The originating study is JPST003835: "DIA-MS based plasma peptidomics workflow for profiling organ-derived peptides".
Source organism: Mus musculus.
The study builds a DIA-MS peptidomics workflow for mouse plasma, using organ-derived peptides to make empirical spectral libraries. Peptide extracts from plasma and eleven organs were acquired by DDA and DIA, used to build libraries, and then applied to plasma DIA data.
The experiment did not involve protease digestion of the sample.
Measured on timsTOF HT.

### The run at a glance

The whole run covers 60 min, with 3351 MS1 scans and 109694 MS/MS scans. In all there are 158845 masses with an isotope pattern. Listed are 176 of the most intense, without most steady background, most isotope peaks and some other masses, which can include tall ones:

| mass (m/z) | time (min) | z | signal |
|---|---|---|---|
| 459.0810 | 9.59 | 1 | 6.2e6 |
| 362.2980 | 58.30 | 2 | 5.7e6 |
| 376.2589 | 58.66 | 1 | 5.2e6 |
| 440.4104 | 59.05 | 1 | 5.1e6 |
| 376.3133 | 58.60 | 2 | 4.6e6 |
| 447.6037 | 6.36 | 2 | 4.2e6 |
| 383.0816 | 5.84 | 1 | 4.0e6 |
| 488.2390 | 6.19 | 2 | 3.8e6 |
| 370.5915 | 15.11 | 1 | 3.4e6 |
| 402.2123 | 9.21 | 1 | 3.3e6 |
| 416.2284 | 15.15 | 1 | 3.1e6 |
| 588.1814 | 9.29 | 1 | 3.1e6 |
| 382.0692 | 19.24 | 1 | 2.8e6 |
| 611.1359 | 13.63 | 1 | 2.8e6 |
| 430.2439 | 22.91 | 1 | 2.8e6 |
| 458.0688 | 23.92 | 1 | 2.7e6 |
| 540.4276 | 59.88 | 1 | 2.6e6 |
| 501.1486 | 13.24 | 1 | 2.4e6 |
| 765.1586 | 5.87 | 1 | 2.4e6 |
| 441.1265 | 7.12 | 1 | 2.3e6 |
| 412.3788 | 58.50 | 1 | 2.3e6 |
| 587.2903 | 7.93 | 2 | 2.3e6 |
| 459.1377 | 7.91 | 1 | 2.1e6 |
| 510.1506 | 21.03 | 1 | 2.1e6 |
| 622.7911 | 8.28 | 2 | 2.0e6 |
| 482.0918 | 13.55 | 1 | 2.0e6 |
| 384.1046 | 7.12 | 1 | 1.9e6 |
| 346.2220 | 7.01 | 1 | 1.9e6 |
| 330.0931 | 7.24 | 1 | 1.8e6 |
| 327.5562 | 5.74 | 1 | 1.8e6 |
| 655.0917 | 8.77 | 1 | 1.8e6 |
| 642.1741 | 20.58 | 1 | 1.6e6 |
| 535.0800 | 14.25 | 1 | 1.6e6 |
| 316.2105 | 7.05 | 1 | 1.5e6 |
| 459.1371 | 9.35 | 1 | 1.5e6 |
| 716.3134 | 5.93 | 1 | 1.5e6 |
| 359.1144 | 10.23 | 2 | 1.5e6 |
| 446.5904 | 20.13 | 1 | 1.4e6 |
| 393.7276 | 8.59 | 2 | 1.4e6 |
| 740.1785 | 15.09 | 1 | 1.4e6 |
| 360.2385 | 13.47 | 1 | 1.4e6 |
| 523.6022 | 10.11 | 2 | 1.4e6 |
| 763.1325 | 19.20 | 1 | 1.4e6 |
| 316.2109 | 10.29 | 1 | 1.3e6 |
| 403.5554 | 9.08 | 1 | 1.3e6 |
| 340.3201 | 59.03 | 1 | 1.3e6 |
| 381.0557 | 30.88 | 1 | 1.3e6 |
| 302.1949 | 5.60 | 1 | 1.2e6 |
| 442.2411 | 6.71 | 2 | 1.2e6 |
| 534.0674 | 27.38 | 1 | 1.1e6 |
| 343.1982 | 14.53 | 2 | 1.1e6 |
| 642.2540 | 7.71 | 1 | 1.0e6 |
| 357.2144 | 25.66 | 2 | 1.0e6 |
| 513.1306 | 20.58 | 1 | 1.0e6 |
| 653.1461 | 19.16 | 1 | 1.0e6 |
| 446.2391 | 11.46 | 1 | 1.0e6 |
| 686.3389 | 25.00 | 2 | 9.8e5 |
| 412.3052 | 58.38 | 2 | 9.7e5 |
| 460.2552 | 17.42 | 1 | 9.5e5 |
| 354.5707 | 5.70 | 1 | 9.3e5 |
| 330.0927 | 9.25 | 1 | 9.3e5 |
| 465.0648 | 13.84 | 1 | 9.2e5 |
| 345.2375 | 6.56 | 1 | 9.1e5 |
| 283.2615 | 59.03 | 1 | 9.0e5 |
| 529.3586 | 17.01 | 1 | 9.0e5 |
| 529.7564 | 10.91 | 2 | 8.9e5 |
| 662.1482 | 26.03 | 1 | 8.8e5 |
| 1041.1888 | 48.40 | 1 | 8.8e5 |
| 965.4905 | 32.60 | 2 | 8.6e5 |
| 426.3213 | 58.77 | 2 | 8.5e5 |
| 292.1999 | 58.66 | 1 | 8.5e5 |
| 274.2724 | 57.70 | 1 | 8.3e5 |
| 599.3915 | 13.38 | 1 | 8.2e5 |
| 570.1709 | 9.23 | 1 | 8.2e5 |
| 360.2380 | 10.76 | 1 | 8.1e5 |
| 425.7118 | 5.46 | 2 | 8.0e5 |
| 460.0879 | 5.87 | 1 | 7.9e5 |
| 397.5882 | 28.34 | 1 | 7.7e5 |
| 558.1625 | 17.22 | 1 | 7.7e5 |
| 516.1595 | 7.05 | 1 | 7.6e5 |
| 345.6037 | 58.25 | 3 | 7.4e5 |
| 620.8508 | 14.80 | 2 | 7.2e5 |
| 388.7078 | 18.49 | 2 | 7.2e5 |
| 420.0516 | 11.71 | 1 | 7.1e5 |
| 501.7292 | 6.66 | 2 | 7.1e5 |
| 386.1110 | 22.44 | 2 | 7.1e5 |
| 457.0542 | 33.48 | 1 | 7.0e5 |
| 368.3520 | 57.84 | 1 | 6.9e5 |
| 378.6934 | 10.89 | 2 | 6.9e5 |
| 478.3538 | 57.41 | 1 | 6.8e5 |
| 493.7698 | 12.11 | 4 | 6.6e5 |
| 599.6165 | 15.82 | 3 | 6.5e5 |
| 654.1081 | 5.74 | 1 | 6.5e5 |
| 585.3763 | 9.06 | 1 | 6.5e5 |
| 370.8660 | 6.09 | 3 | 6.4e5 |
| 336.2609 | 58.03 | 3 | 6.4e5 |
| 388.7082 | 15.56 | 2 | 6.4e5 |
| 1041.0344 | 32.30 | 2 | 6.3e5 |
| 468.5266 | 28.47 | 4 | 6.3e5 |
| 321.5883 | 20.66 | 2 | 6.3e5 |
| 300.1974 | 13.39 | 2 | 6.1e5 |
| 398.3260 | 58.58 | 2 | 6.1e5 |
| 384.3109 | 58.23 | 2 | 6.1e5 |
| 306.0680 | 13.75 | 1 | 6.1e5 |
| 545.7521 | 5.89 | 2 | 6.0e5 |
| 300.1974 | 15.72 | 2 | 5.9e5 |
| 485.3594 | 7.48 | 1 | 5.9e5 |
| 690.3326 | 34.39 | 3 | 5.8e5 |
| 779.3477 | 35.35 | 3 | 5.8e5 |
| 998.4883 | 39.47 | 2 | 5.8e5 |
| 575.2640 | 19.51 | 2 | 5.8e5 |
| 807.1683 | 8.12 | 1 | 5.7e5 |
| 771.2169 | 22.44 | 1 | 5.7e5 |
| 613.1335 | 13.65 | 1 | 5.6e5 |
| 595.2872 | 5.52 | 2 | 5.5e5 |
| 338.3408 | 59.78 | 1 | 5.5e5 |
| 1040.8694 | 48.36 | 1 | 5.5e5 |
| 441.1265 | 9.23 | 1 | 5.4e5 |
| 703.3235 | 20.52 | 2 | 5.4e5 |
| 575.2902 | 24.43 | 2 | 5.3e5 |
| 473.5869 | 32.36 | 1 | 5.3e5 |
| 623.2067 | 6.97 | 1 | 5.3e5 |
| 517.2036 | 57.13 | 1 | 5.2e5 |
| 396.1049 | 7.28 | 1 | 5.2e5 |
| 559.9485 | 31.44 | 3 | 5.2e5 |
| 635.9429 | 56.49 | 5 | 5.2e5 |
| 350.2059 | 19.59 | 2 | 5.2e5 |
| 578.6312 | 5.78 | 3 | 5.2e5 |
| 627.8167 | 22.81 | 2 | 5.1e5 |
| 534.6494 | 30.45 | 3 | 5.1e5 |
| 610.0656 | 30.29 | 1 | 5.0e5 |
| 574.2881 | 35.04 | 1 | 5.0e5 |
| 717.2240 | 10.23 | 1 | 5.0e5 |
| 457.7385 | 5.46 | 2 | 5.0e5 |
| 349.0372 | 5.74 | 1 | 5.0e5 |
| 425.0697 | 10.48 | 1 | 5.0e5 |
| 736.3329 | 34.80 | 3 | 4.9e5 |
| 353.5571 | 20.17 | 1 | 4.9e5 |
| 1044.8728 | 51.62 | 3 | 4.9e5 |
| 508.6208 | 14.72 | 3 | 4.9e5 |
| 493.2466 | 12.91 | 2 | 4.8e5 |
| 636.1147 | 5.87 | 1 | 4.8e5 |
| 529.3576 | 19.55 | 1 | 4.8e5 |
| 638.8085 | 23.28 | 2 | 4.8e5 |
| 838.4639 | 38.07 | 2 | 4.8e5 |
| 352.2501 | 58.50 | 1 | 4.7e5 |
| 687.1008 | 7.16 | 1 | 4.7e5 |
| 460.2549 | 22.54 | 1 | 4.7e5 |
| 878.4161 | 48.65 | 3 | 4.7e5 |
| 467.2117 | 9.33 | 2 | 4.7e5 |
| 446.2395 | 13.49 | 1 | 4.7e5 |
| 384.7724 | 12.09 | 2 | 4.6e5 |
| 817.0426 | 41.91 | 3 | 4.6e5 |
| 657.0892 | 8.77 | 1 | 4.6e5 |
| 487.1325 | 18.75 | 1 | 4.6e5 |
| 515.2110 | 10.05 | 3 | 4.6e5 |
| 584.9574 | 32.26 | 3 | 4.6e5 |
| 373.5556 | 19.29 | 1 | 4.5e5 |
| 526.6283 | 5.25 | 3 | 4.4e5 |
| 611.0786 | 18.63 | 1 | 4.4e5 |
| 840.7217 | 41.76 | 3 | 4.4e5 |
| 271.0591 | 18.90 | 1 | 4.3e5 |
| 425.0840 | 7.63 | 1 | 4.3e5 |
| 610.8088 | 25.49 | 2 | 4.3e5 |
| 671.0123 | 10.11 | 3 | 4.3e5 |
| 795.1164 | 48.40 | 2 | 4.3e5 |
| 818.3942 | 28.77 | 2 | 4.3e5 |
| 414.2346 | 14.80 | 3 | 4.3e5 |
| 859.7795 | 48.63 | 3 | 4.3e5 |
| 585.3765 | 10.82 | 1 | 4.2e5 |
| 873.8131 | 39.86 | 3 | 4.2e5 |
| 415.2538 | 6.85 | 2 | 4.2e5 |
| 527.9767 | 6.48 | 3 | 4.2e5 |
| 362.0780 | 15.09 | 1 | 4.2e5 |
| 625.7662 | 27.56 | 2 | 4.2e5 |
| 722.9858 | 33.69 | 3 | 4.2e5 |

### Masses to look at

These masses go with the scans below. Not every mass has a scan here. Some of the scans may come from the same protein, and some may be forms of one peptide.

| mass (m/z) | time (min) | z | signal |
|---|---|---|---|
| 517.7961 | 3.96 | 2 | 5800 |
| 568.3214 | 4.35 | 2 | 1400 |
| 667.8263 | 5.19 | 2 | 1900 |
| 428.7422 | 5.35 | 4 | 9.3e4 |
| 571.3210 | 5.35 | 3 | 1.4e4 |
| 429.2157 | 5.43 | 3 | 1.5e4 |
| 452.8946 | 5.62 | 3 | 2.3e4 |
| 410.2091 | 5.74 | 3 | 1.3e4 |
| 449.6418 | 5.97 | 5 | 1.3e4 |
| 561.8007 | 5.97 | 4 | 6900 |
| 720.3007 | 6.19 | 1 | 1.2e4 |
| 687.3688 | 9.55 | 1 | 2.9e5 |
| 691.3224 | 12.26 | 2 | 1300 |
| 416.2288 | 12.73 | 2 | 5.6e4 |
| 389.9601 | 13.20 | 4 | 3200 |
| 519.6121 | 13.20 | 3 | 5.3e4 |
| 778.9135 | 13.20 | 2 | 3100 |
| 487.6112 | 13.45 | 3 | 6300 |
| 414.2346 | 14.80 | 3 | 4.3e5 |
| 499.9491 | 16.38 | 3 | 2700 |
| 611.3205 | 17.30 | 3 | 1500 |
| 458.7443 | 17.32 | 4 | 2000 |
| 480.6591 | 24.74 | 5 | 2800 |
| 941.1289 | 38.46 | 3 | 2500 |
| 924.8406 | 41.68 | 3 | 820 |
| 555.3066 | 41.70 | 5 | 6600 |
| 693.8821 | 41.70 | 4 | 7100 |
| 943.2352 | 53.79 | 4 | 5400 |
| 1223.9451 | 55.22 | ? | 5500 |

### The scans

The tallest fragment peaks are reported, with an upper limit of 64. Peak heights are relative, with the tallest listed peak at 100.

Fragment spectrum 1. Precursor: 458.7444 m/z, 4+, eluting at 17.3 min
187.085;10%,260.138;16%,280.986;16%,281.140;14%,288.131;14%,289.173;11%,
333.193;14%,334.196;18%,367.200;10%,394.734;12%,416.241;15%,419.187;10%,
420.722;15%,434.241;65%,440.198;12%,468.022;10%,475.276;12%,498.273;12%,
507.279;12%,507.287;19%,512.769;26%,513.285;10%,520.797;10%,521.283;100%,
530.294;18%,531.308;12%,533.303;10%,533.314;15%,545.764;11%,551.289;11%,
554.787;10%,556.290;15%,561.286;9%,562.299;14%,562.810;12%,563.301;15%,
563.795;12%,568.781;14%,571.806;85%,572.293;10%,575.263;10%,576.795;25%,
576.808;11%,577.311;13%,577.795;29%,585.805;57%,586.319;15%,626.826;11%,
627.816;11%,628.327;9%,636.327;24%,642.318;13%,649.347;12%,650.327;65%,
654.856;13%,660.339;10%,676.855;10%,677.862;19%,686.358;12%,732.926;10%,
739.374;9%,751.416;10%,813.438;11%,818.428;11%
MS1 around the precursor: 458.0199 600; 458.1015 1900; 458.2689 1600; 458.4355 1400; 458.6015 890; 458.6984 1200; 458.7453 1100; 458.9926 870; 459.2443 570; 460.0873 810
Peak labels:
521.283	b(8)++
434.241	y(3)
650.327	b(10)++
585.805	b(9)++
512.769	b(8)-NH3++
576.795	b(9)-H2O++
562.299	y(13)+++
333.193	y(2)
281.140	b(4)++
813.438	b(6)-NH3
533.303	y(4)
561.286	b(4)
Peptide candidates: {"FQRELRPNEEVTWK": "confident, 99%"}
Protein: NADH dehydrogenase [ubiquinone] 1 beta subcomplex subunit 1 (Ndufb1, P0DN34)

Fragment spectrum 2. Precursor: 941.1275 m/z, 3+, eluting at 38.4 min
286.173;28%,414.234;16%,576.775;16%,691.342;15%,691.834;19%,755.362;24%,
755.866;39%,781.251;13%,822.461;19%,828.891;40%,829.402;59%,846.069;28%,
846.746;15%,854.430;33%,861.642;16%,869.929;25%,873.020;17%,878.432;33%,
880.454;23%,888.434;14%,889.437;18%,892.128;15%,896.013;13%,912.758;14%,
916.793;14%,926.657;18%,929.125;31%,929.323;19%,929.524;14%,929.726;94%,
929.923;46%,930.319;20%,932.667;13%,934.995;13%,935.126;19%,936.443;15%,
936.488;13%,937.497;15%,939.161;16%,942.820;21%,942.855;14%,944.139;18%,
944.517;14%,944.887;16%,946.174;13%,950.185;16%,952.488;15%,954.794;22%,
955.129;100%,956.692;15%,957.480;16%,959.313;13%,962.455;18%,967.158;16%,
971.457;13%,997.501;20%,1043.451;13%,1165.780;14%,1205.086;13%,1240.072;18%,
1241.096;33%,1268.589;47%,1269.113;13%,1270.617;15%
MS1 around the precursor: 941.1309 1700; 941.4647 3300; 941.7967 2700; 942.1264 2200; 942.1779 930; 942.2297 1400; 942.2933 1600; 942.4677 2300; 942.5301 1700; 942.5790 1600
Peak labels:
878.432	b(14)++
869.929	b(14)-NH3++
935.126	p-H2O+++
1240.072	y(20)++
Peptide candidates: {"DVKSGRYMELEQRYMDLAENARF": "tentative, 55%", "something unlisted": "tentative, 45%"}
Protein: Cytospin-A (Specc1l, Q2KN98), if the peptide is right

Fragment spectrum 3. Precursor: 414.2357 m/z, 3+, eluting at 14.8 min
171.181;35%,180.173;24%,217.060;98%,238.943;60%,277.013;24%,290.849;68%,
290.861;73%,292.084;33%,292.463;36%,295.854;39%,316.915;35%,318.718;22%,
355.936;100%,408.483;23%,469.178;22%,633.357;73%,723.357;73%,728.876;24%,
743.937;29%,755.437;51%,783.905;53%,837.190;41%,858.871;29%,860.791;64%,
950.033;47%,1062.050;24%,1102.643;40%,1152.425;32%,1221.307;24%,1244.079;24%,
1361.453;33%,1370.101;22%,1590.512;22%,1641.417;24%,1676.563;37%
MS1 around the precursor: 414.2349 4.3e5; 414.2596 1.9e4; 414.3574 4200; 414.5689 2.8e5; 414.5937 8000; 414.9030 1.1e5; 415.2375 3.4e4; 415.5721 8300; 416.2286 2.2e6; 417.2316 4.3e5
Peak labels:
755.437	b(7)
Peptide candidates: {"RLTDVAVGAPLE": "tentative, 40%", "VLRVVGESGEPV": "doubtful, 5%", "something unlisted": "tentative, 55%"}
Protein: Integrin alpha-L (Itgal, P24063), if the peptide is right

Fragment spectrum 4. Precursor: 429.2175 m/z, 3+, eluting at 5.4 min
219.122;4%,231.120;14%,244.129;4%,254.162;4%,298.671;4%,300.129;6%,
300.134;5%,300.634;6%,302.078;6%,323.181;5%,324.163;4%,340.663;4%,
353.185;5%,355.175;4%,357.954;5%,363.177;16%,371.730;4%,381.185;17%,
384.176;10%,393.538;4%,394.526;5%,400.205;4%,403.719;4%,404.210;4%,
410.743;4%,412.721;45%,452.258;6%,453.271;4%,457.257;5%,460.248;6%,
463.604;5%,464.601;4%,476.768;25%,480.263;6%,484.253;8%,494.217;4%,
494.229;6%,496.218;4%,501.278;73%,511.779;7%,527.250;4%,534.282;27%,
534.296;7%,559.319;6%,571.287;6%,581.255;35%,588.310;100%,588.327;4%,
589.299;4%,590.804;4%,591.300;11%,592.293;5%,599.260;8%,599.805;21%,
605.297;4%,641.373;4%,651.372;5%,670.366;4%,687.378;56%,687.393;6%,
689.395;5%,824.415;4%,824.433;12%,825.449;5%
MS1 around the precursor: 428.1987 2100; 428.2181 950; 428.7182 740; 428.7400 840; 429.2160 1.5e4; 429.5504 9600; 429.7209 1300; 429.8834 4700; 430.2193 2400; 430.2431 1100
Peak labels:
588.310	y(5)
501.278	y(4)
687.378	y(6)
412.721	y(7)++
581.255	b(5)-H2O
534.282	y(9)++
476.768	y(8)++
599.805	y(10)++
381.185	int(DKH)
824.433	y(7)
384.176	b(7)-H2O++
599.260	b(5)
484.253	y(4)-NH3
452.258	int(KHVS)
571.287	y(5)-NH3
300.134	b(5)++
404.210	y(7)-NH3++
254.162	int(PR)
403.719	y(7)-H2O++
244.129	int(DK)
400.205	y(10)+++
590.804	y(10)-H2O++
340.663	b(6)-H2O++
Peptide candidates: {"SMDKHVSPRTQ": "confident, 99%"}
Protein: Death-associated protein 1 (Dap, Q91XC8)

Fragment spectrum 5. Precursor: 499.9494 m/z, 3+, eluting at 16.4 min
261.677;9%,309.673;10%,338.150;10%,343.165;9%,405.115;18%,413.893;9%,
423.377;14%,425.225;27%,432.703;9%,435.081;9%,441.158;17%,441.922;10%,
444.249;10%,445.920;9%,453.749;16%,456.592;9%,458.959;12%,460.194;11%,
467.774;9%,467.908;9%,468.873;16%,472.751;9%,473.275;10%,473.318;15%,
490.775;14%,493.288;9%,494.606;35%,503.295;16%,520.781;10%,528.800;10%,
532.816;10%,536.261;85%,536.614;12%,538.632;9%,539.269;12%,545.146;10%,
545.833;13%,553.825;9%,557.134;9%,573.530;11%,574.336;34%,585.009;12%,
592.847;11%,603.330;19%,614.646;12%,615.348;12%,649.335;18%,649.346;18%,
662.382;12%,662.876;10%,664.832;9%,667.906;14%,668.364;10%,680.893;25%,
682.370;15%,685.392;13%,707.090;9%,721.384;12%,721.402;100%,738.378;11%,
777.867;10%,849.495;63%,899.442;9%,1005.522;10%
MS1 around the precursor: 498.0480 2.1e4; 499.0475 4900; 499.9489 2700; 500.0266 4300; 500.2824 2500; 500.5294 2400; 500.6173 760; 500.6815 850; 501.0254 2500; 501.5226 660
Peak labels:
721.402	y(6)
536.261	b(5)
849.495	y(7)
574.336	y(5)
680.893	y(12)++
649.346	b(6)
453.749	b(8)-H2O++
503.295	y(4)
Peptide candidates: {"HGVNQLKFARSLQ": "confident, 99%"}
Protein: Large ribosomal subunit protein eL15 (Rpl15, Q9CZM2)

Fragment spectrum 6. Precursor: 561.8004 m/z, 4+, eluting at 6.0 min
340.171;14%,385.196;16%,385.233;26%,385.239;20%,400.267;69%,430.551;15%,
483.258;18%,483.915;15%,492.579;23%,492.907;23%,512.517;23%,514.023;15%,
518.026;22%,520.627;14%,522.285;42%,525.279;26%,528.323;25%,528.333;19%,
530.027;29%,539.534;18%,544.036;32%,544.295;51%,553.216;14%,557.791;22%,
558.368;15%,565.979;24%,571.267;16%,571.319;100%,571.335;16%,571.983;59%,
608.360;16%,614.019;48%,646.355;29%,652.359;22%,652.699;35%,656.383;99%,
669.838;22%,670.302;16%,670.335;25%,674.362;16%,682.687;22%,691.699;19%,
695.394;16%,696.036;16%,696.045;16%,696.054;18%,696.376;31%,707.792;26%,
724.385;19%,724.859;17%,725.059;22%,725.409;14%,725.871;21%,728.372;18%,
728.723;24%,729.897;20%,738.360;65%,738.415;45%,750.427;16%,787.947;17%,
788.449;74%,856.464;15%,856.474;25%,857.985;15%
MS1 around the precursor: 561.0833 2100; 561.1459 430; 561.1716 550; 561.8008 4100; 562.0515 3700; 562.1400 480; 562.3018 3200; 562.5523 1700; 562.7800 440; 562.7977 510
Peak labels:
571.319	y(14)+++
656.383	y(5)
400.267	y(3)
738.360	b(13)++
614.019	y(15)+++
738.415	y(12)++
522.285	y(17)++++
652.699	y(16)+++ M+1
696.376	y(17)+++ M+1
670.335	b(12)++ M+1
856.474	y(14)++
528.323	y(4)
492.579	b(13)+++
725.059	y(18)+++
652.359	y(16)+++
669.838	b(12)++
729.897	y(12)-NH3++
385.239	y(6)++
787.947	y(13)++
696.045	y(17)+++
670.302	b(6)
Peptide candidates: {"ASMDKHVSPRTQHIQQPRK": "confident, 99%"}
Protein: Death-associated protein 1 (Dap, Q91XC8)

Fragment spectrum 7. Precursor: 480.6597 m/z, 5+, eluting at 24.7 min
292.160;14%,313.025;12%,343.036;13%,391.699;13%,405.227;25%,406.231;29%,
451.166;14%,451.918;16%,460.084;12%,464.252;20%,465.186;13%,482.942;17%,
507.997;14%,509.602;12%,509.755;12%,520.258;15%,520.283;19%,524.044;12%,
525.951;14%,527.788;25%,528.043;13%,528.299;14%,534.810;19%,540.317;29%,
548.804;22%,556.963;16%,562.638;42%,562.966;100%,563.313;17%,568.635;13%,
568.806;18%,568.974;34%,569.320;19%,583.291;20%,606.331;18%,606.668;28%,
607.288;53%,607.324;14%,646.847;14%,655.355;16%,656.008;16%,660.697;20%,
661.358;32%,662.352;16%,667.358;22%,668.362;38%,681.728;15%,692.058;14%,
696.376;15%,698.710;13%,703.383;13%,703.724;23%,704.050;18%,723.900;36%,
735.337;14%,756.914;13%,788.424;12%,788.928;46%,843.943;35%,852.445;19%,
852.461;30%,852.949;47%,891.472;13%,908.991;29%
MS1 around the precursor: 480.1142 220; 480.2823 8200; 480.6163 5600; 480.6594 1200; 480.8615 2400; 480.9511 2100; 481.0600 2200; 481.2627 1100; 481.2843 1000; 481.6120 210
Peak labels:
607.288	y(5)
723.900	y(11)++
843.943	y(13)-NH3++
852.461	y(13)++
908.991	y(14)++
606.668	y(14)+++ M+1
405.227	y(3)
667.358	y(10)++
660.697	y(15)+++
583.291	b(5)
606.331	y(14)+++
482.942	y(11)+++
696.376	b(6)
520.258	y(4)
525.951	y(12)+++
735.337	y(6)
698.710	b(17)+++
703.383	y(16)+++
568.635	y(13)+++
788.424	y(12)++
Peptide candidates: {"GAYKYIQELWRKKQSDVMR": "confident, 99%"}
Protein: Large ribosomal subunit protein eL15 (Rpl15, Q9CZM2)

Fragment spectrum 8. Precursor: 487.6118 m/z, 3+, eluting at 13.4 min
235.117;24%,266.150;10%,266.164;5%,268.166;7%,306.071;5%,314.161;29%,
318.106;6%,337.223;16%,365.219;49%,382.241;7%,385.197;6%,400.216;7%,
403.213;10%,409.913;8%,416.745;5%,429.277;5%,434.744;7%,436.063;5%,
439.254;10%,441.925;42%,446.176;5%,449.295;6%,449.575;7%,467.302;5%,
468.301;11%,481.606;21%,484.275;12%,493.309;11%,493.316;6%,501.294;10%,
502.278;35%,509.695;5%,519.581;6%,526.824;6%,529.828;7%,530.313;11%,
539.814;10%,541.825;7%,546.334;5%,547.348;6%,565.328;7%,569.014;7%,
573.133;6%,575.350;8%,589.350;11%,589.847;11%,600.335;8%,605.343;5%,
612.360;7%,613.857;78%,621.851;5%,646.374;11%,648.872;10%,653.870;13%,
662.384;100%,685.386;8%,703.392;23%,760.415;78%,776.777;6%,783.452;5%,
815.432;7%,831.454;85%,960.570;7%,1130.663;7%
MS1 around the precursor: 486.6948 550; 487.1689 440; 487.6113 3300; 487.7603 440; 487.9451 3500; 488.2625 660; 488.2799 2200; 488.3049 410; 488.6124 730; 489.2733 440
Peak labels:
662.384	y(13)++
831.454	y(8)
613.857	y(12)++
760.415	y(7)
365.219	int(PPAV)
441.925	y(13)+++
502.278	b(5)
314.161	b(3)-H2O
235.117	b(2)
703.392	y(6)
481.606	p-H2O+++
653.870	y(13)-NH3++
484.275	b(5)-H2O
646.374	y(5)
266.150	int(PPA)
403.213	b(4)
648.872	b(13)-H2O++
612.360	b(6)-H2O
268.166	int(PAV)
565.328	y(11)++
493.316	int(PPAVK)
385.197	b(4)-H2O
605.343	y(12)-NH3++
467.302	int(PAVKA)
Peptide candidates: {"HPPAVKAGGMRIVQ": "confident, 99%"}
Protein: Death-associated protein 1 (Dap, Q91XC8)

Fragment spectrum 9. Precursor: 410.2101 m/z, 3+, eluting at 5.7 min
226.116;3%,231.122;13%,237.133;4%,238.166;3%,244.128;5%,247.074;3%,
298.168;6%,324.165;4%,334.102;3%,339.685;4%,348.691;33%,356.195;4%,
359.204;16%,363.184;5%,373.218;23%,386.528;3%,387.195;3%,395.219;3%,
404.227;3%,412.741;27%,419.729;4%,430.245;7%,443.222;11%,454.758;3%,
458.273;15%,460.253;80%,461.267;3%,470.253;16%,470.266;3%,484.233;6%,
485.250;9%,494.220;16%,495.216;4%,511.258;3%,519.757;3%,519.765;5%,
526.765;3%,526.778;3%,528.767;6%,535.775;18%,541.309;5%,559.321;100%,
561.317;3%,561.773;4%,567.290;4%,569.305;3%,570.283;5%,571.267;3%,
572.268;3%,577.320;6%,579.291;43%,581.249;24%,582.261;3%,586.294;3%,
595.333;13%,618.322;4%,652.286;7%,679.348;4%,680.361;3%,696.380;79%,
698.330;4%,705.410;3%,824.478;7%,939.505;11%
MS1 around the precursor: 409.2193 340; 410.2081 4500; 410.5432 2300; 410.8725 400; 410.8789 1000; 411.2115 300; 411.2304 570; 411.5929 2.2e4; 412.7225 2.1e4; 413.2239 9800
Peak labels:
559.321	y(5)
460.253	y(4)
696.380	y(6)
579.291	y(10)++
348.691	y(6)++
412.741	y(7)++
373.218	y(3)
535.775	y(9)++
470.253	y(8)++
939.505	y(8)
443.222	y(4)-NH3
824.478	y(7)
652.286	b(6)-H2O
244.128	int(DK)
541.309	y(5)-H2O
570.283	y(10)-H2O++
237.133	int(HV)
679.348	y(6)-NH3
339.685	y(6)-H2O++
324.165	int(HVS)
356.195	y(3)-NH3
386.528	y(10)+++
404.227	y(7)-NH3++
526.765	y(9)-H2O++
247.074	int(MD)
Peptide candidates: {"ASMDKHVSPRT": "confident, 99%"}
Protein: Death-associated protein 1 (Dap, Q91XC8)

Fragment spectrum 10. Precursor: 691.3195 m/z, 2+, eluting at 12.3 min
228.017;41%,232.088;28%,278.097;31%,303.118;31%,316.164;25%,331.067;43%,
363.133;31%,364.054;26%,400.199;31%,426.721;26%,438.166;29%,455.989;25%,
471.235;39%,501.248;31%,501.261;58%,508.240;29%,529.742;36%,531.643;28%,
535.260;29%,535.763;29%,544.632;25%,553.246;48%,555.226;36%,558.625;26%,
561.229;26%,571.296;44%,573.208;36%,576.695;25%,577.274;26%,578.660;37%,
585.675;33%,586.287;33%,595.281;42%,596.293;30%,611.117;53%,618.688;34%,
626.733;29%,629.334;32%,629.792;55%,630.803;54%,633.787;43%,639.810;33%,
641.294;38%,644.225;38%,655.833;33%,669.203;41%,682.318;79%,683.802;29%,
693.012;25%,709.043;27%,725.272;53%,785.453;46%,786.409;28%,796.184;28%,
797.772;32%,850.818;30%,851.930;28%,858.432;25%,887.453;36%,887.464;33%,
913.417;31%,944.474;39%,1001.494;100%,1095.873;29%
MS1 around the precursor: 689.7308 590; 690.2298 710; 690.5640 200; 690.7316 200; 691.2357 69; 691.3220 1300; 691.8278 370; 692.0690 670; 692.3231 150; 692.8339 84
Peak labels:
1001.494	b(10)
682.318	p-H2O++
629.792	b(13)-H2O++
725.272	y(8)
595.281	b(12)++
944.474	b(9)
887.453	b(8)
363.133	y(4)-H2O
501.248	b(10)++
438.166	y(5)
786.409	b(7)
232.088	y(3)-H2O
Peptide candidates: {"NVRLSSETGGMGSS": "fairly confident, 90%"}
Protein: Poly(rC)-binding protein 2 (Pcbp2, Q61990)

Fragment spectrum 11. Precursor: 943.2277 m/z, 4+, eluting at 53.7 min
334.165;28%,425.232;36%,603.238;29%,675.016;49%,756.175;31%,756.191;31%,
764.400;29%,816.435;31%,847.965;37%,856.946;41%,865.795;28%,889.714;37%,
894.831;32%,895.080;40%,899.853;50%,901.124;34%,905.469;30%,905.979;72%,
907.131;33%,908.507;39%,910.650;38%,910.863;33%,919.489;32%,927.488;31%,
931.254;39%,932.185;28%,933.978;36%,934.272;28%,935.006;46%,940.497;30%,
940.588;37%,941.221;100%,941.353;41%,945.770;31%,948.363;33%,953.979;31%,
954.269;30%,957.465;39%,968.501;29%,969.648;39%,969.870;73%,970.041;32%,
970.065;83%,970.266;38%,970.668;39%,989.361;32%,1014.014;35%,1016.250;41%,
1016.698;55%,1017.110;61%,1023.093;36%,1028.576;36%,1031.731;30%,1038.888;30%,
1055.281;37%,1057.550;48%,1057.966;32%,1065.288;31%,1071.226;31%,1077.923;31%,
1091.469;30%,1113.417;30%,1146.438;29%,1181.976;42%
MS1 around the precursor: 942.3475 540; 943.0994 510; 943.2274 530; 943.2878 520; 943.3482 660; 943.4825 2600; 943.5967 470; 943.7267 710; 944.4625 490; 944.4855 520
Peak labels: no assignments
Peptide candidates: no peptide assigned

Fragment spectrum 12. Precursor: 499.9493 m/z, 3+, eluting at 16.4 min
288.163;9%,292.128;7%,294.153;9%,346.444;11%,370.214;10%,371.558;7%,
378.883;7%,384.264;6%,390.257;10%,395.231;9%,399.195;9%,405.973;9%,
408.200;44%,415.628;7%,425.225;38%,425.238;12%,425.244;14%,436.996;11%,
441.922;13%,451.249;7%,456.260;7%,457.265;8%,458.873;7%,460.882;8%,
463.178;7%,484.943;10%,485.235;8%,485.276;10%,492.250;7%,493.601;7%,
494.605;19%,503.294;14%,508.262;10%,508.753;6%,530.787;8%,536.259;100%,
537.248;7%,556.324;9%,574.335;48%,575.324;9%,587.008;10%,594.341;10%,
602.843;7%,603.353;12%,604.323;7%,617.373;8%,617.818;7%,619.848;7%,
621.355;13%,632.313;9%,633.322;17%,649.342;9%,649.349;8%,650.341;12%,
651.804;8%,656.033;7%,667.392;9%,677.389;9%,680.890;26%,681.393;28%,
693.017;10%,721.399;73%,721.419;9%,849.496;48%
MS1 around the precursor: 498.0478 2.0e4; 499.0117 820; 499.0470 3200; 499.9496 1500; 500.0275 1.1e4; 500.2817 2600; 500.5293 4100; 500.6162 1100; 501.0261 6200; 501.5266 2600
The same precursor as scan 5 and at about the same time. Shared peaks include scan 5's b(5), b(6), y(4), y(5), y(6), y(7) and y(12)++.
Peak labels:
536.259	b(5)
721.399	y(6)
849.496	y(7)
574.335	y(5)
408.200	b(4)
681.393	y(12)++ M+1
680.890	y(12)++
503.294	y(4)
508.262	a(5)
649.342	b(6)
632.313	b(6)-NH3
294.153	b(3)
556.324	y(5)-H2O
602.843	y(10)++
619.848	b(11)++
Peptide candidates: {"HGVNQLKFARSLQ": "confident, 99%"}
Protein: Large ribosomal subunit protein eL15 (Rpl15, Q9CZM2)

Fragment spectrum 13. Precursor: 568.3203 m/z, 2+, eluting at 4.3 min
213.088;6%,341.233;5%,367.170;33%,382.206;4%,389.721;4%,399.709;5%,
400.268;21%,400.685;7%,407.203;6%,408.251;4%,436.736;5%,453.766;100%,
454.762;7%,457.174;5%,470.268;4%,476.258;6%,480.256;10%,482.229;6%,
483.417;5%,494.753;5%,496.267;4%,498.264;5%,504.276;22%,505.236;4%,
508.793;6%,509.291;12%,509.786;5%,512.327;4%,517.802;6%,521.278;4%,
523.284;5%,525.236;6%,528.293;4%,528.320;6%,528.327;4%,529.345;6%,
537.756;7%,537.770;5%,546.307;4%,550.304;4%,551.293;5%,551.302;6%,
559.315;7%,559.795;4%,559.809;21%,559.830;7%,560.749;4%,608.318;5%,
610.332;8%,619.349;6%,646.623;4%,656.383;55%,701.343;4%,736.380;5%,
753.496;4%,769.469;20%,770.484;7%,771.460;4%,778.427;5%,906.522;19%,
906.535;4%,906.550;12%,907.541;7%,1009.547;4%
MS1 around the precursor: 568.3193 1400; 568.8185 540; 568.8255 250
Compared with scan 6, this peptide measures about 1108.55 Da lighter. Recurring here: that scan's y(3), y(4) and y(5).
Peak labels:
453.766	y(7)++
656.383	y(5)
367.170	b(3)
559.809	p-NH3++
400.268	y(3)
769.469	y(6)
906.522	y(7)
509.291	y(8)-NH3++
480.256	b(4)
559.315	p-H2O++
213.088	b(2)-NH3
517.802	y(8)++
608.318	b(5)
736.380	b(6)
528.327	y(4)
Peptide candidates: {"TQHIQQPRK": "confident, 99%"}
Protein: Death-associated protein 1 (Dap, Q91XC8)

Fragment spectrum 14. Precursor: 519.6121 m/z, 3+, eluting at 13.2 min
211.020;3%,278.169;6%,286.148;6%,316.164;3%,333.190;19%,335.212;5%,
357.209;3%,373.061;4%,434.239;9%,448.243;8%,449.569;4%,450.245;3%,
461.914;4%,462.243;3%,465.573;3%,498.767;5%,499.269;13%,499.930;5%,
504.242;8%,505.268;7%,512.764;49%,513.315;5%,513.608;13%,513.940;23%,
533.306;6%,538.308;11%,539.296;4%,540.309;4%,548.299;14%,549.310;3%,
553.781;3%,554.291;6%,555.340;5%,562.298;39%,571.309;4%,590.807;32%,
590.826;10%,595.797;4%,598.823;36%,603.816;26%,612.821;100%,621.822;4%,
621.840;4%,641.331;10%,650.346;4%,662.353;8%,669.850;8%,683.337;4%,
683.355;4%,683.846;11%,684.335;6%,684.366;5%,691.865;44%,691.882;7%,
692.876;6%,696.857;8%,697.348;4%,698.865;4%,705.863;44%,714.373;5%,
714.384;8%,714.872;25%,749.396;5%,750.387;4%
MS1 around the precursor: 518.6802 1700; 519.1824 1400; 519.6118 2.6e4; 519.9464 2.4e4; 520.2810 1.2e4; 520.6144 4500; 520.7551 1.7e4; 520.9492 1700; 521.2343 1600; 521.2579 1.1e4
Against scan 1, this peptide measures about 275.13 Da lighter. Shared peaks include scan 1's y(2), y(3) and y(4). Moved by the same mass, divided by the ion's charge: that scan's b(4) to 286.148 (b(2) here), b(9)++ to 448.243 (b(7)++ here), b(10)++ to 512.764 (b(8)++ here).
Peak labels:
612.821	b(10)++
512.764	b(8)++
705.863	b(11)++
691.865	y(11)-H2O++
562.298	b(9)++
603.816	b(10)-H2O++
513.940	p-NH3+++
333.190	y(2)
513.608	p-H2O+++
538.308	b(4)-NH3
434.239	y(3)
696.857	b(11)-H2O++
448.243	b(7)++
504.242	b(8)-NH3++
662.353	y(5)
533.306	y(4)
286.148	b(2)
278.169	b(4)++
555.340	b(4)
749.396	b(6)-NH3
697.348	b(11)-NH3++
553.781	b(9)-NH3++
316.164	y(2)-NH3
Peptide candidates: {"RELRPNEEVTWK": "confident, 99%"}
Protein: NADH dehydrogenase [ubiquinone] 1 beta subcomplex subunit 1 (Ndufb1, P0DN34)

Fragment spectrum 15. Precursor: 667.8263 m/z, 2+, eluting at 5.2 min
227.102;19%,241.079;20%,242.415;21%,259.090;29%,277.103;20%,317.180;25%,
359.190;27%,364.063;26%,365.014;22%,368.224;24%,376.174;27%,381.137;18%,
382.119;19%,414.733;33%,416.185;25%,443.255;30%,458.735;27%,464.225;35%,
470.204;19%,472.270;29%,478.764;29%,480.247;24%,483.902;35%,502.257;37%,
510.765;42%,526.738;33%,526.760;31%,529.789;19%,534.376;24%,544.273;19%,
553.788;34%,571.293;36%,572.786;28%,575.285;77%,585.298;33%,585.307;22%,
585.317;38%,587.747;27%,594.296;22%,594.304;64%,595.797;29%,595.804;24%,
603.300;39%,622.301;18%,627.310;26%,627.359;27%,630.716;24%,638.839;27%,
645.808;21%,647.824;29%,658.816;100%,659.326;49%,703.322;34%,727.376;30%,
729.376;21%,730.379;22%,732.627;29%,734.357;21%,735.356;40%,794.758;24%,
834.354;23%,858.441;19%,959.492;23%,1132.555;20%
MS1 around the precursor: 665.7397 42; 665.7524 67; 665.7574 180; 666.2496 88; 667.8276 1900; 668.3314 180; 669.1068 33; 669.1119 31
Peak labels:
658.816	p-H2O++
659.326	p-NH3++
259.090	y(2)-H2O
376.174	y(3)
959.492	b(9)
277.103	y(2)
227.102	b(2)
858.441	b(8)
Peptide candidates: {"PEIVNTGFTVEE": "tentative, 55%", "GQETGKKETVEE": "doubtful, 5%", "something unlisted": "tentative, 40%"}

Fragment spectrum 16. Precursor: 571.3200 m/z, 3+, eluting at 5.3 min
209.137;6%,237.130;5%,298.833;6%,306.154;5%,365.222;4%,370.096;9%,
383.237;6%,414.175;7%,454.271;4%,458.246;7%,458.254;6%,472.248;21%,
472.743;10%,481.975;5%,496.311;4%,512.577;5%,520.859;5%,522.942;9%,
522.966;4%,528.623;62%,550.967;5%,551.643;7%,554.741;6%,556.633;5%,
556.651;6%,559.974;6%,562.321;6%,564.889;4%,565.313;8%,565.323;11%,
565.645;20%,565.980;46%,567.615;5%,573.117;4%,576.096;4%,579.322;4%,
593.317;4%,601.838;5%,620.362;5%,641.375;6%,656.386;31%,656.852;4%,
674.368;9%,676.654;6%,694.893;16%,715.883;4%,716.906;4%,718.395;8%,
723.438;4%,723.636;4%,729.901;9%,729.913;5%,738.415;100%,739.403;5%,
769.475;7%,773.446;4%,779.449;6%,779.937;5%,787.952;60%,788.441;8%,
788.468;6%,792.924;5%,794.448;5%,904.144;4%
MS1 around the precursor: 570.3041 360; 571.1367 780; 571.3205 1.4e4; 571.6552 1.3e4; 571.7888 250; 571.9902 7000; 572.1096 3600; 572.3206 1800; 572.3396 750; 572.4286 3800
Compared with scan 6, the neutral mass is about 532.23 Da lighter. Recurring here: that scan's y(5), y(12)++ and y(13)++. Moved by the same mass, divided by the ion's charge: that scan's b(13)++ to 472.248 (b(8)++ here).
Peak labels:
738.415	y(12)++
787.952	y(13)++
656.386	y(5)
472.248	b(8)++
565.645	p-NH3+++
694.893	y(11)++
729.901	y(12)-NH3++
565.313	p-H2O+++
769.475	y(6)
779.449	y(13)-NH3++
383.237	y(3)-NH3
209.137	a(2)
237.130	b(2)
306.154	b(3)-H2O
656.852	b(11)++
Peptide candidates: {"HVSPRTQHIQQPRK": "fairly confident, 90%"}
Protein: Death-associated protein 1 (Dap, Q91XC8)

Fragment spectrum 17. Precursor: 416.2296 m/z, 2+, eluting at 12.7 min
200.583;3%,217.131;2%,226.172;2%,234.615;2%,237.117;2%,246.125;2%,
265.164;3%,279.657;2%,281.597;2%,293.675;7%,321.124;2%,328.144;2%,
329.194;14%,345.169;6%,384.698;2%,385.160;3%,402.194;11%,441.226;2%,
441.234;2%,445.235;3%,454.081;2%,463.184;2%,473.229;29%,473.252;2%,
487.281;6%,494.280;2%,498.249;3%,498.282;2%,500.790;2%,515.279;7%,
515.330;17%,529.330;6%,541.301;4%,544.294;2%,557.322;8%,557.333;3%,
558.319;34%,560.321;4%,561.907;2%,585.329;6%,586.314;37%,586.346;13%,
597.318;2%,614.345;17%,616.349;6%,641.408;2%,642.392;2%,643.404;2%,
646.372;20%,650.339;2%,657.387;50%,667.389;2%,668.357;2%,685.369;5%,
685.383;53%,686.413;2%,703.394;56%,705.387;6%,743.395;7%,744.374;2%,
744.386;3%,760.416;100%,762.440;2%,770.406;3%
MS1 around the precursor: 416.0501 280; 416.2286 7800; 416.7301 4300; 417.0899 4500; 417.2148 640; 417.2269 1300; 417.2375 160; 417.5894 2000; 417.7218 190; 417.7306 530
Relative to scan 8, this peptide measures about 629.37 Da lighter. The peaks in common include scan 8's y(5), y(6) and y(7).
Peak labels:
760.416	y(7)
703.394	y(6)
685.383	b(7)
657.387	a(7)
586.314	b(6)
558.319	a(6)
473.229	b(5)
646.372	y(5)
515.330	y(4)
402.194	int(GGMR)
743.395	y(7)-NH3
345.169	int(GMR)
445.235	a(5)
237.117	b(5)++
668.357	b(7)-NH3
Peptide candidates: {"AGGMRIVQ": "confident, 99%"}
Protein: Death-associated protein 1 (Dap, Q91XC8)

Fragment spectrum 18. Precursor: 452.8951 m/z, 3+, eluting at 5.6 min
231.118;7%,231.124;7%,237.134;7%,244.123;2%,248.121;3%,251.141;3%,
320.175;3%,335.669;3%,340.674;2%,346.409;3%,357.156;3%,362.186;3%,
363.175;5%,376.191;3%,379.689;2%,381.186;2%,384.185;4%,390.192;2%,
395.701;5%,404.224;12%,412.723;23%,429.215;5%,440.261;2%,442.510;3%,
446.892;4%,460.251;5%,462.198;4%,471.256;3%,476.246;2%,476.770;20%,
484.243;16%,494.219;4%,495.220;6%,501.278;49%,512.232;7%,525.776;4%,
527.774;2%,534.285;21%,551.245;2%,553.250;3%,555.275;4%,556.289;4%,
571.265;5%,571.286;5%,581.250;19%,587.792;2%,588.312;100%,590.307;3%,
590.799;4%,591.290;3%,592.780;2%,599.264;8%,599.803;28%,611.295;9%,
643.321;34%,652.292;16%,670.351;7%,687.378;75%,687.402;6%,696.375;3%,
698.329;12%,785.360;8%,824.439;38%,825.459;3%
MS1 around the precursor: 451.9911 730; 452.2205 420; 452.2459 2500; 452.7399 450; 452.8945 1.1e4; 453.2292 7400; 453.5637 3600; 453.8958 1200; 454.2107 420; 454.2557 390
Relative to scan 4, the neutral mass is about 71.03 Da heavier. Shared peaks include that scan's y(4), y(5), y(6), y(7), y(7)++, y(8)++, y(9)++ and y(10)++.
Peak labels:
588.312	y(5)
687.378	y(6)
501.278	y(4)
824.439	y(7)
643.321	y(11)++
599.803	y(10)++
412.723	y(7)++
534.285	y(9)++
476.770	y(8)++
652.292	b(6)-H2O
484.243	y(4)-NH3
404.224	y(3)
237.134	int(HV)
512.232	int(MDKH)
670.351	y(6)-NH3
429.215	y(11)+++
571.286	y(5)-NH3
555.275	b(10)++
525.776	y(9)-NH3++
590.799	y(10)-H2O++
446.892	p-H2O+++
248.121	y(2)
591.290	y(10)-NH3++
251.141	y(4)++
381.186	int(DKH)
440.261	int(VSPR)
Peptide candidates: {"ASMDKHVSPRTQ": "confident, 99%"}
Protein: Death-associated protein 1 (Dap, Q91XC8)

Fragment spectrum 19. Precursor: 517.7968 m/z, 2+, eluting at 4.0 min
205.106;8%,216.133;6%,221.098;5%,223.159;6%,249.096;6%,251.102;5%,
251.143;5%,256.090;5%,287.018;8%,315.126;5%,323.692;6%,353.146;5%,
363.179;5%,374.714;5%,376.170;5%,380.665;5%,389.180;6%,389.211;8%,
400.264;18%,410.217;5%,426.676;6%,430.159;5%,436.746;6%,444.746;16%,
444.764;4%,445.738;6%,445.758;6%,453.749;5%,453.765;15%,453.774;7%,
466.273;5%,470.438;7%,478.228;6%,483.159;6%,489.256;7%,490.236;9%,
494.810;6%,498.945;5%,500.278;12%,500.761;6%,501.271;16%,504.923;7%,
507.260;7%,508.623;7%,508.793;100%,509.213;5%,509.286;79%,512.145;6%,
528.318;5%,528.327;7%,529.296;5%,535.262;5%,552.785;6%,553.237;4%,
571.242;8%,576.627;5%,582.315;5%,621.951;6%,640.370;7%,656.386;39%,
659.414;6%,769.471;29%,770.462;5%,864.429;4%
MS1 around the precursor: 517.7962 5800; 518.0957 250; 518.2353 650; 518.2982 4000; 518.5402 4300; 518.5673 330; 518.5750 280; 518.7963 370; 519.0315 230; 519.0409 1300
Against scan 13, the neutral mass is about 101.05 Da lighter. Shared peaks include that scan's y(3), y(4), y(5), y(6) and y(7)++.
Peak labels:
508.793	p-H2O++
509.286	p-NH3++
656.386	y(5)
769.471	y(6)
400.264	y(3)
444.746	b(7)++
453.765	y(7)++
490.236	b(4)-NH3
528.327	y(4)
489.256	b(4)-H2O
249.096	b(2)-NH3
Peptide candidates: {"QHIQQPRK": "confident, 98%"}
Protein: Death-associated protein 1 (Dap, Q91XC8)

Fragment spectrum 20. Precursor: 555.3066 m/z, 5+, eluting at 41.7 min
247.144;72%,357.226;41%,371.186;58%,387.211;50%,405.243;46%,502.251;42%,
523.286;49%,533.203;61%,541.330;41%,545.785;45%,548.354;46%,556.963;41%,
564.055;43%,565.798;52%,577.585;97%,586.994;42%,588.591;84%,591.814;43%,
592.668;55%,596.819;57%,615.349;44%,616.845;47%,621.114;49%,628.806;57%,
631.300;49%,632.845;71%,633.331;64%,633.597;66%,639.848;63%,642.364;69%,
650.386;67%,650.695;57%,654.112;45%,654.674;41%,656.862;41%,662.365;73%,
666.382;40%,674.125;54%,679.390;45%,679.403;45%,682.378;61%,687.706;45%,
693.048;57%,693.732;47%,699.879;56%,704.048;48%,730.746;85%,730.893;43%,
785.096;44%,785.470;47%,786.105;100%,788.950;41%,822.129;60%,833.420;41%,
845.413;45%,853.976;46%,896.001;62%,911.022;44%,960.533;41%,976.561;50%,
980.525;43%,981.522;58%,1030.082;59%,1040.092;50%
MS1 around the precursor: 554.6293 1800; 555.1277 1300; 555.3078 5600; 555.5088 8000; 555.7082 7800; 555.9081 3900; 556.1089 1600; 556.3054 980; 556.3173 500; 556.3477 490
Against scan 7, this peptide measures about 373.23 Da heavier. Shifted by that mass, divided by the ion's charge: that scan's y(5) to 980.525 (y(8) here), y(10)++ to 853.976 (y(13)++ here), y(13)+++ to 693.048 (y(16)+++ here), y(14)+++ to 730.746 (y(17)+++ here), y(15)+++ to 785.096 (y(18)+++ here).
Peak labels:
730.746	y(17)+++
662.365	y(5)-NH3
693.048	y(16)+++
548.354	y(4)
853.976	y(13)++
545.785	y(9)-H2O++
679.390	y(5)
785.096	y(18)+++
980.525	y(8)
Peptide candidates: {"GAYKYIQELWRKKQSDVMRFLL": "fairly confident, 90%"}
Protein: Large ribosomal subunit protein eL15 (Rpl15, Q9CZM2)

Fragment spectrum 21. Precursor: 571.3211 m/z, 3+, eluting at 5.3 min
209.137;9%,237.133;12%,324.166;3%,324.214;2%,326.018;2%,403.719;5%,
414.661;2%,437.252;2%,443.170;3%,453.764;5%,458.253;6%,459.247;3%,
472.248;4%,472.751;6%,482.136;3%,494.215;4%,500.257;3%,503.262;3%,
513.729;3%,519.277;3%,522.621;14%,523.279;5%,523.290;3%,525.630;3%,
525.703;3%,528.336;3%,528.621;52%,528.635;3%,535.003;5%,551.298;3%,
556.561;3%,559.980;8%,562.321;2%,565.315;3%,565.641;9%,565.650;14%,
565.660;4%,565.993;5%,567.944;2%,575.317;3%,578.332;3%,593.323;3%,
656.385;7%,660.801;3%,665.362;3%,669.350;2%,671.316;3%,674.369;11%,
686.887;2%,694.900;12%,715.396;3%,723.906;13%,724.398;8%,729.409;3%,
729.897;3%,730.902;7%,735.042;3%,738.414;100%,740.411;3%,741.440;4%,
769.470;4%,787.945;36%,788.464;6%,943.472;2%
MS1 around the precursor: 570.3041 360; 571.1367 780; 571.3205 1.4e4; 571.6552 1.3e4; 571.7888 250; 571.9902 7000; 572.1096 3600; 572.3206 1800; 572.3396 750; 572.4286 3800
Same precursor as scan 16 and at about the same time. Shared peaks include scan 16's b(2), b(8)++, y(5), y(6), y(11)++, y(12)++ and y(13)++.
Peak labels:
738.414	y(12)++
787.945	y(13)++
237.133	b(2)
694.900	y(11)++
209.137	a(2)
565.641	p-NH3+++
656.385	y(5)
453.764	y(7)++
403.719	b(7)++
523.279	int(RTQH)
769.470	y(6)
472.248	b(8)++
324.166	b(3)
729.409	y(12)-H2O++
565.315	p-H2O+++
729.897	y(12)-NH3++
943.472	b(8)
Peptide candidates: {"HVSPRTQHIQQPRK": "fairly confident, 90%"}
Protein: Death-associated protein 1 (Dap, Q91XC8)

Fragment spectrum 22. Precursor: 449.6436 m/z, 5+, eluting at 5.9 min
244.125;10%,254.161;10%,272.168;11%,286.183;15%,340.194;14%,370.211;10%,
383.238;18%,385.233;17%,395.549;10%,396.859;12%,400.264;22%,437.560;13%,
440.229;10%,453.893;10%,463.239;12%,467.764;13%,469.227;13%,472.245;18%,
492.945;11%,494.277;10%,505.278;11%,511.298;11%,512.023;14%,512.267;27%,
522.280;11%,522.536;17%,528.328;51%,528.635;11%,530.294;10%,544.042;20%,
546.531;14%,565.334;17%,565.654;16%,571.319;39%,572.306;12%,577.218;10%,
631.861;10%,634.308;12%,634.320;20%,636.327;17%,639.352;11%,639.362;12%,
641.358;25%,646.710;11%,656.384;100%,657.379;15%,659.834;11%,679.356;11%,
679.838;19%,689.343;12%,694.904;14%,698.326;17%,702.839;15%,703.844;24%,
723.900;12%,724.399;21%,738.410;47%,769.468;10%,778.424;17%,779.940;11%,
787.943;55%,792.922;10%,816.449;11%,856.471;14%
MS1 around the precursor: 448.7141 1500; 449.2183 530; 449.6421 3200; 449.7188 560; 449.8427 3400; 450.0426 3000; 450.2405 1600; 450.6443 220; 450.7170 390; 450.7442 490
The same neutral mass as scan 6, at another charge and at about the same time. The peaks in common include that scan's y(3), y(4), y(5), y(6)++, y(12)++, y(13)++, y(14)++ and y(14)+++.
Peak labels:
656.384	y(5)
787.943	y(13)++
528.328	y(4)
738.410	y(12)++
571.319	y(14)+++
400.264	y(3)
383.238	y(3)-NH3
385.233	y(6)++
286.183	y(2)-NH3
694.904	y(11)++
856.471	y(14)++
639.362	y(5)-NH3
511.298	y(4)-NH3
769.468	y(6)
Peptide candidates: {"ASMDKHVSPRTQHIQQPRK": "fairly confident, 90%"}
Protein: Death-associated protein 1 (Dap, Q91XC8)

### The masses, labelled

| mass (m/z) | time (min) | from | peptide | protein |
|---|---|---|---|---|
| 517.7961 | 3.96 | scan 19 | QHIQQPRK | Dap |
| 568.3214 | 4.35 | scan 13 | TQHIQQPRK | Dap |
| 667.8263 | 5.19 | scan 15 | PEIVNTGFTVEE (uncertain) | - |
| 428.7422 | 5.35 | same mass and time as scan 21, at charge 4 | HVSPRTQHIQQPRK | Dap |
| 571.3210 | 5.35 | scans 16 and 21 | HVSPRTQHIQQPRK | Dap |
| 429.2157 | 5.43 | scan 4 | SMDKHVSPRTQ | Dap |
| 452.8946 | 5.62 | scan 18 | ASMDKHVSPRTQ | Dap |
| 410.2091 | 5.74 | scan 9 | ASMDKHVSPRT | Dap |
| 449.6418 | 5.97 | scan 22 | ASMDKHVSPRTQHIQQPRK | Dap |
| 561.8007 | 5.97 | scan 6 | ASMDKHVSPRTQHIQQPRK | Dap |
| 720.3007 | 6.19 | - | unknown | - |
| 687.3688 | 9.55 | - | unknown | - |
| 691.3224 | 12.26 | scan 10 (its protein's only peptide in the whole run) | NVRLSSETGGMGSS | Pcbp2 (rests on one peptide) |
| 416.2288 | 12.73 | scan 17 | AGGMRIVQ | Dap |
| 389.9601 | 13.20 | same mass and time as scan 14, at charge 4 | RELRPNEEVTWK | Ndufb1 |
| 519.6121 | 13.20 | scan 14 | RELRPNEEVTWK | Ndufb1 |
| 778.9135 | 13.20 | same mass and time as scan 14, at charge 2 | RELRPNEEVTWK | Ndufb1 |
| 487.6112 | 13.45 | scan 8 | HPPAVKAGGMRIVQ | Dap |
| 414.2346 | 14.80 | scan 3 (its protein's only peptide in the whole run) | RLTDVAVGAPLE (only a guess) | Itgal, if the peptide is right (rests on one peptide) |
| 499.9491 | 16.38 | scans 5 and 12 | HGVNQLKFARSLQ | Rpl15 |
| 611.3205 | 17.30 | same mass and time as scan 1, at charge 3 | FQRELRPNEEVTWK | Ndufb1 |
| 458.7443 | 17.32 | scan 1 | FQRELRPNEEVTWK | Ndufb1 |
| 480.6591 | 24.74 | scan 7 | GAYKYIQELWRKKQSDVMR | Rpl15 |
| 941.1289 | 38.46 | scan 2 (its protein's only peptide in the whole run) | DVKSGRYMELEQRYMDLAENARF (uncertain) | Specc1l, if the peptide is right (rests on one peptide) |
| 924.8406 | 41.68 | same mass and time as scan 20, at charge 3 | GAYKYIQELWRKKQSDVMRFLL | Rpl15 |
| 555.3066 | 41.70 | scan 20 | GAYKYIQELWRKKQSDVMRFLL | Rpl15 |
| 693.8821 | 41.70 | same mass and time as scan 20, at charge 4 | GAYKYIQELWRKKQSDVMRFLL | Rpl15 |
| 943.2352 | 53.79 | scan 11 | unknown | - |
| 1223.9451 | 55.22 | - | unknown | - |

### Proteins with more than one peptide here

- Scans 1 and 14: 2 peptides of NADH dehydrogenase [ubiquinone] 1 beta subcomplex subunit 1 (Ndufb1, P0DN34). These scans cover residues 44-57 of its 57 residues.
- Scans 4, 6, 8, 9, 13, 16, 17, 18, 19, 21 and 22: 9 peptides of Death-associated protein 1 (Dap, Q91XC8). These scans cover residues 15-28 and 84-102 of its 102 residues.
- Scans 5, 7, 12 and 20: 3 peptides of Large ribosomal subunit protein eL15 (Rpl15, Q9CZM2). These scans cover residues 2-23 and 87-99 of its 204 residues.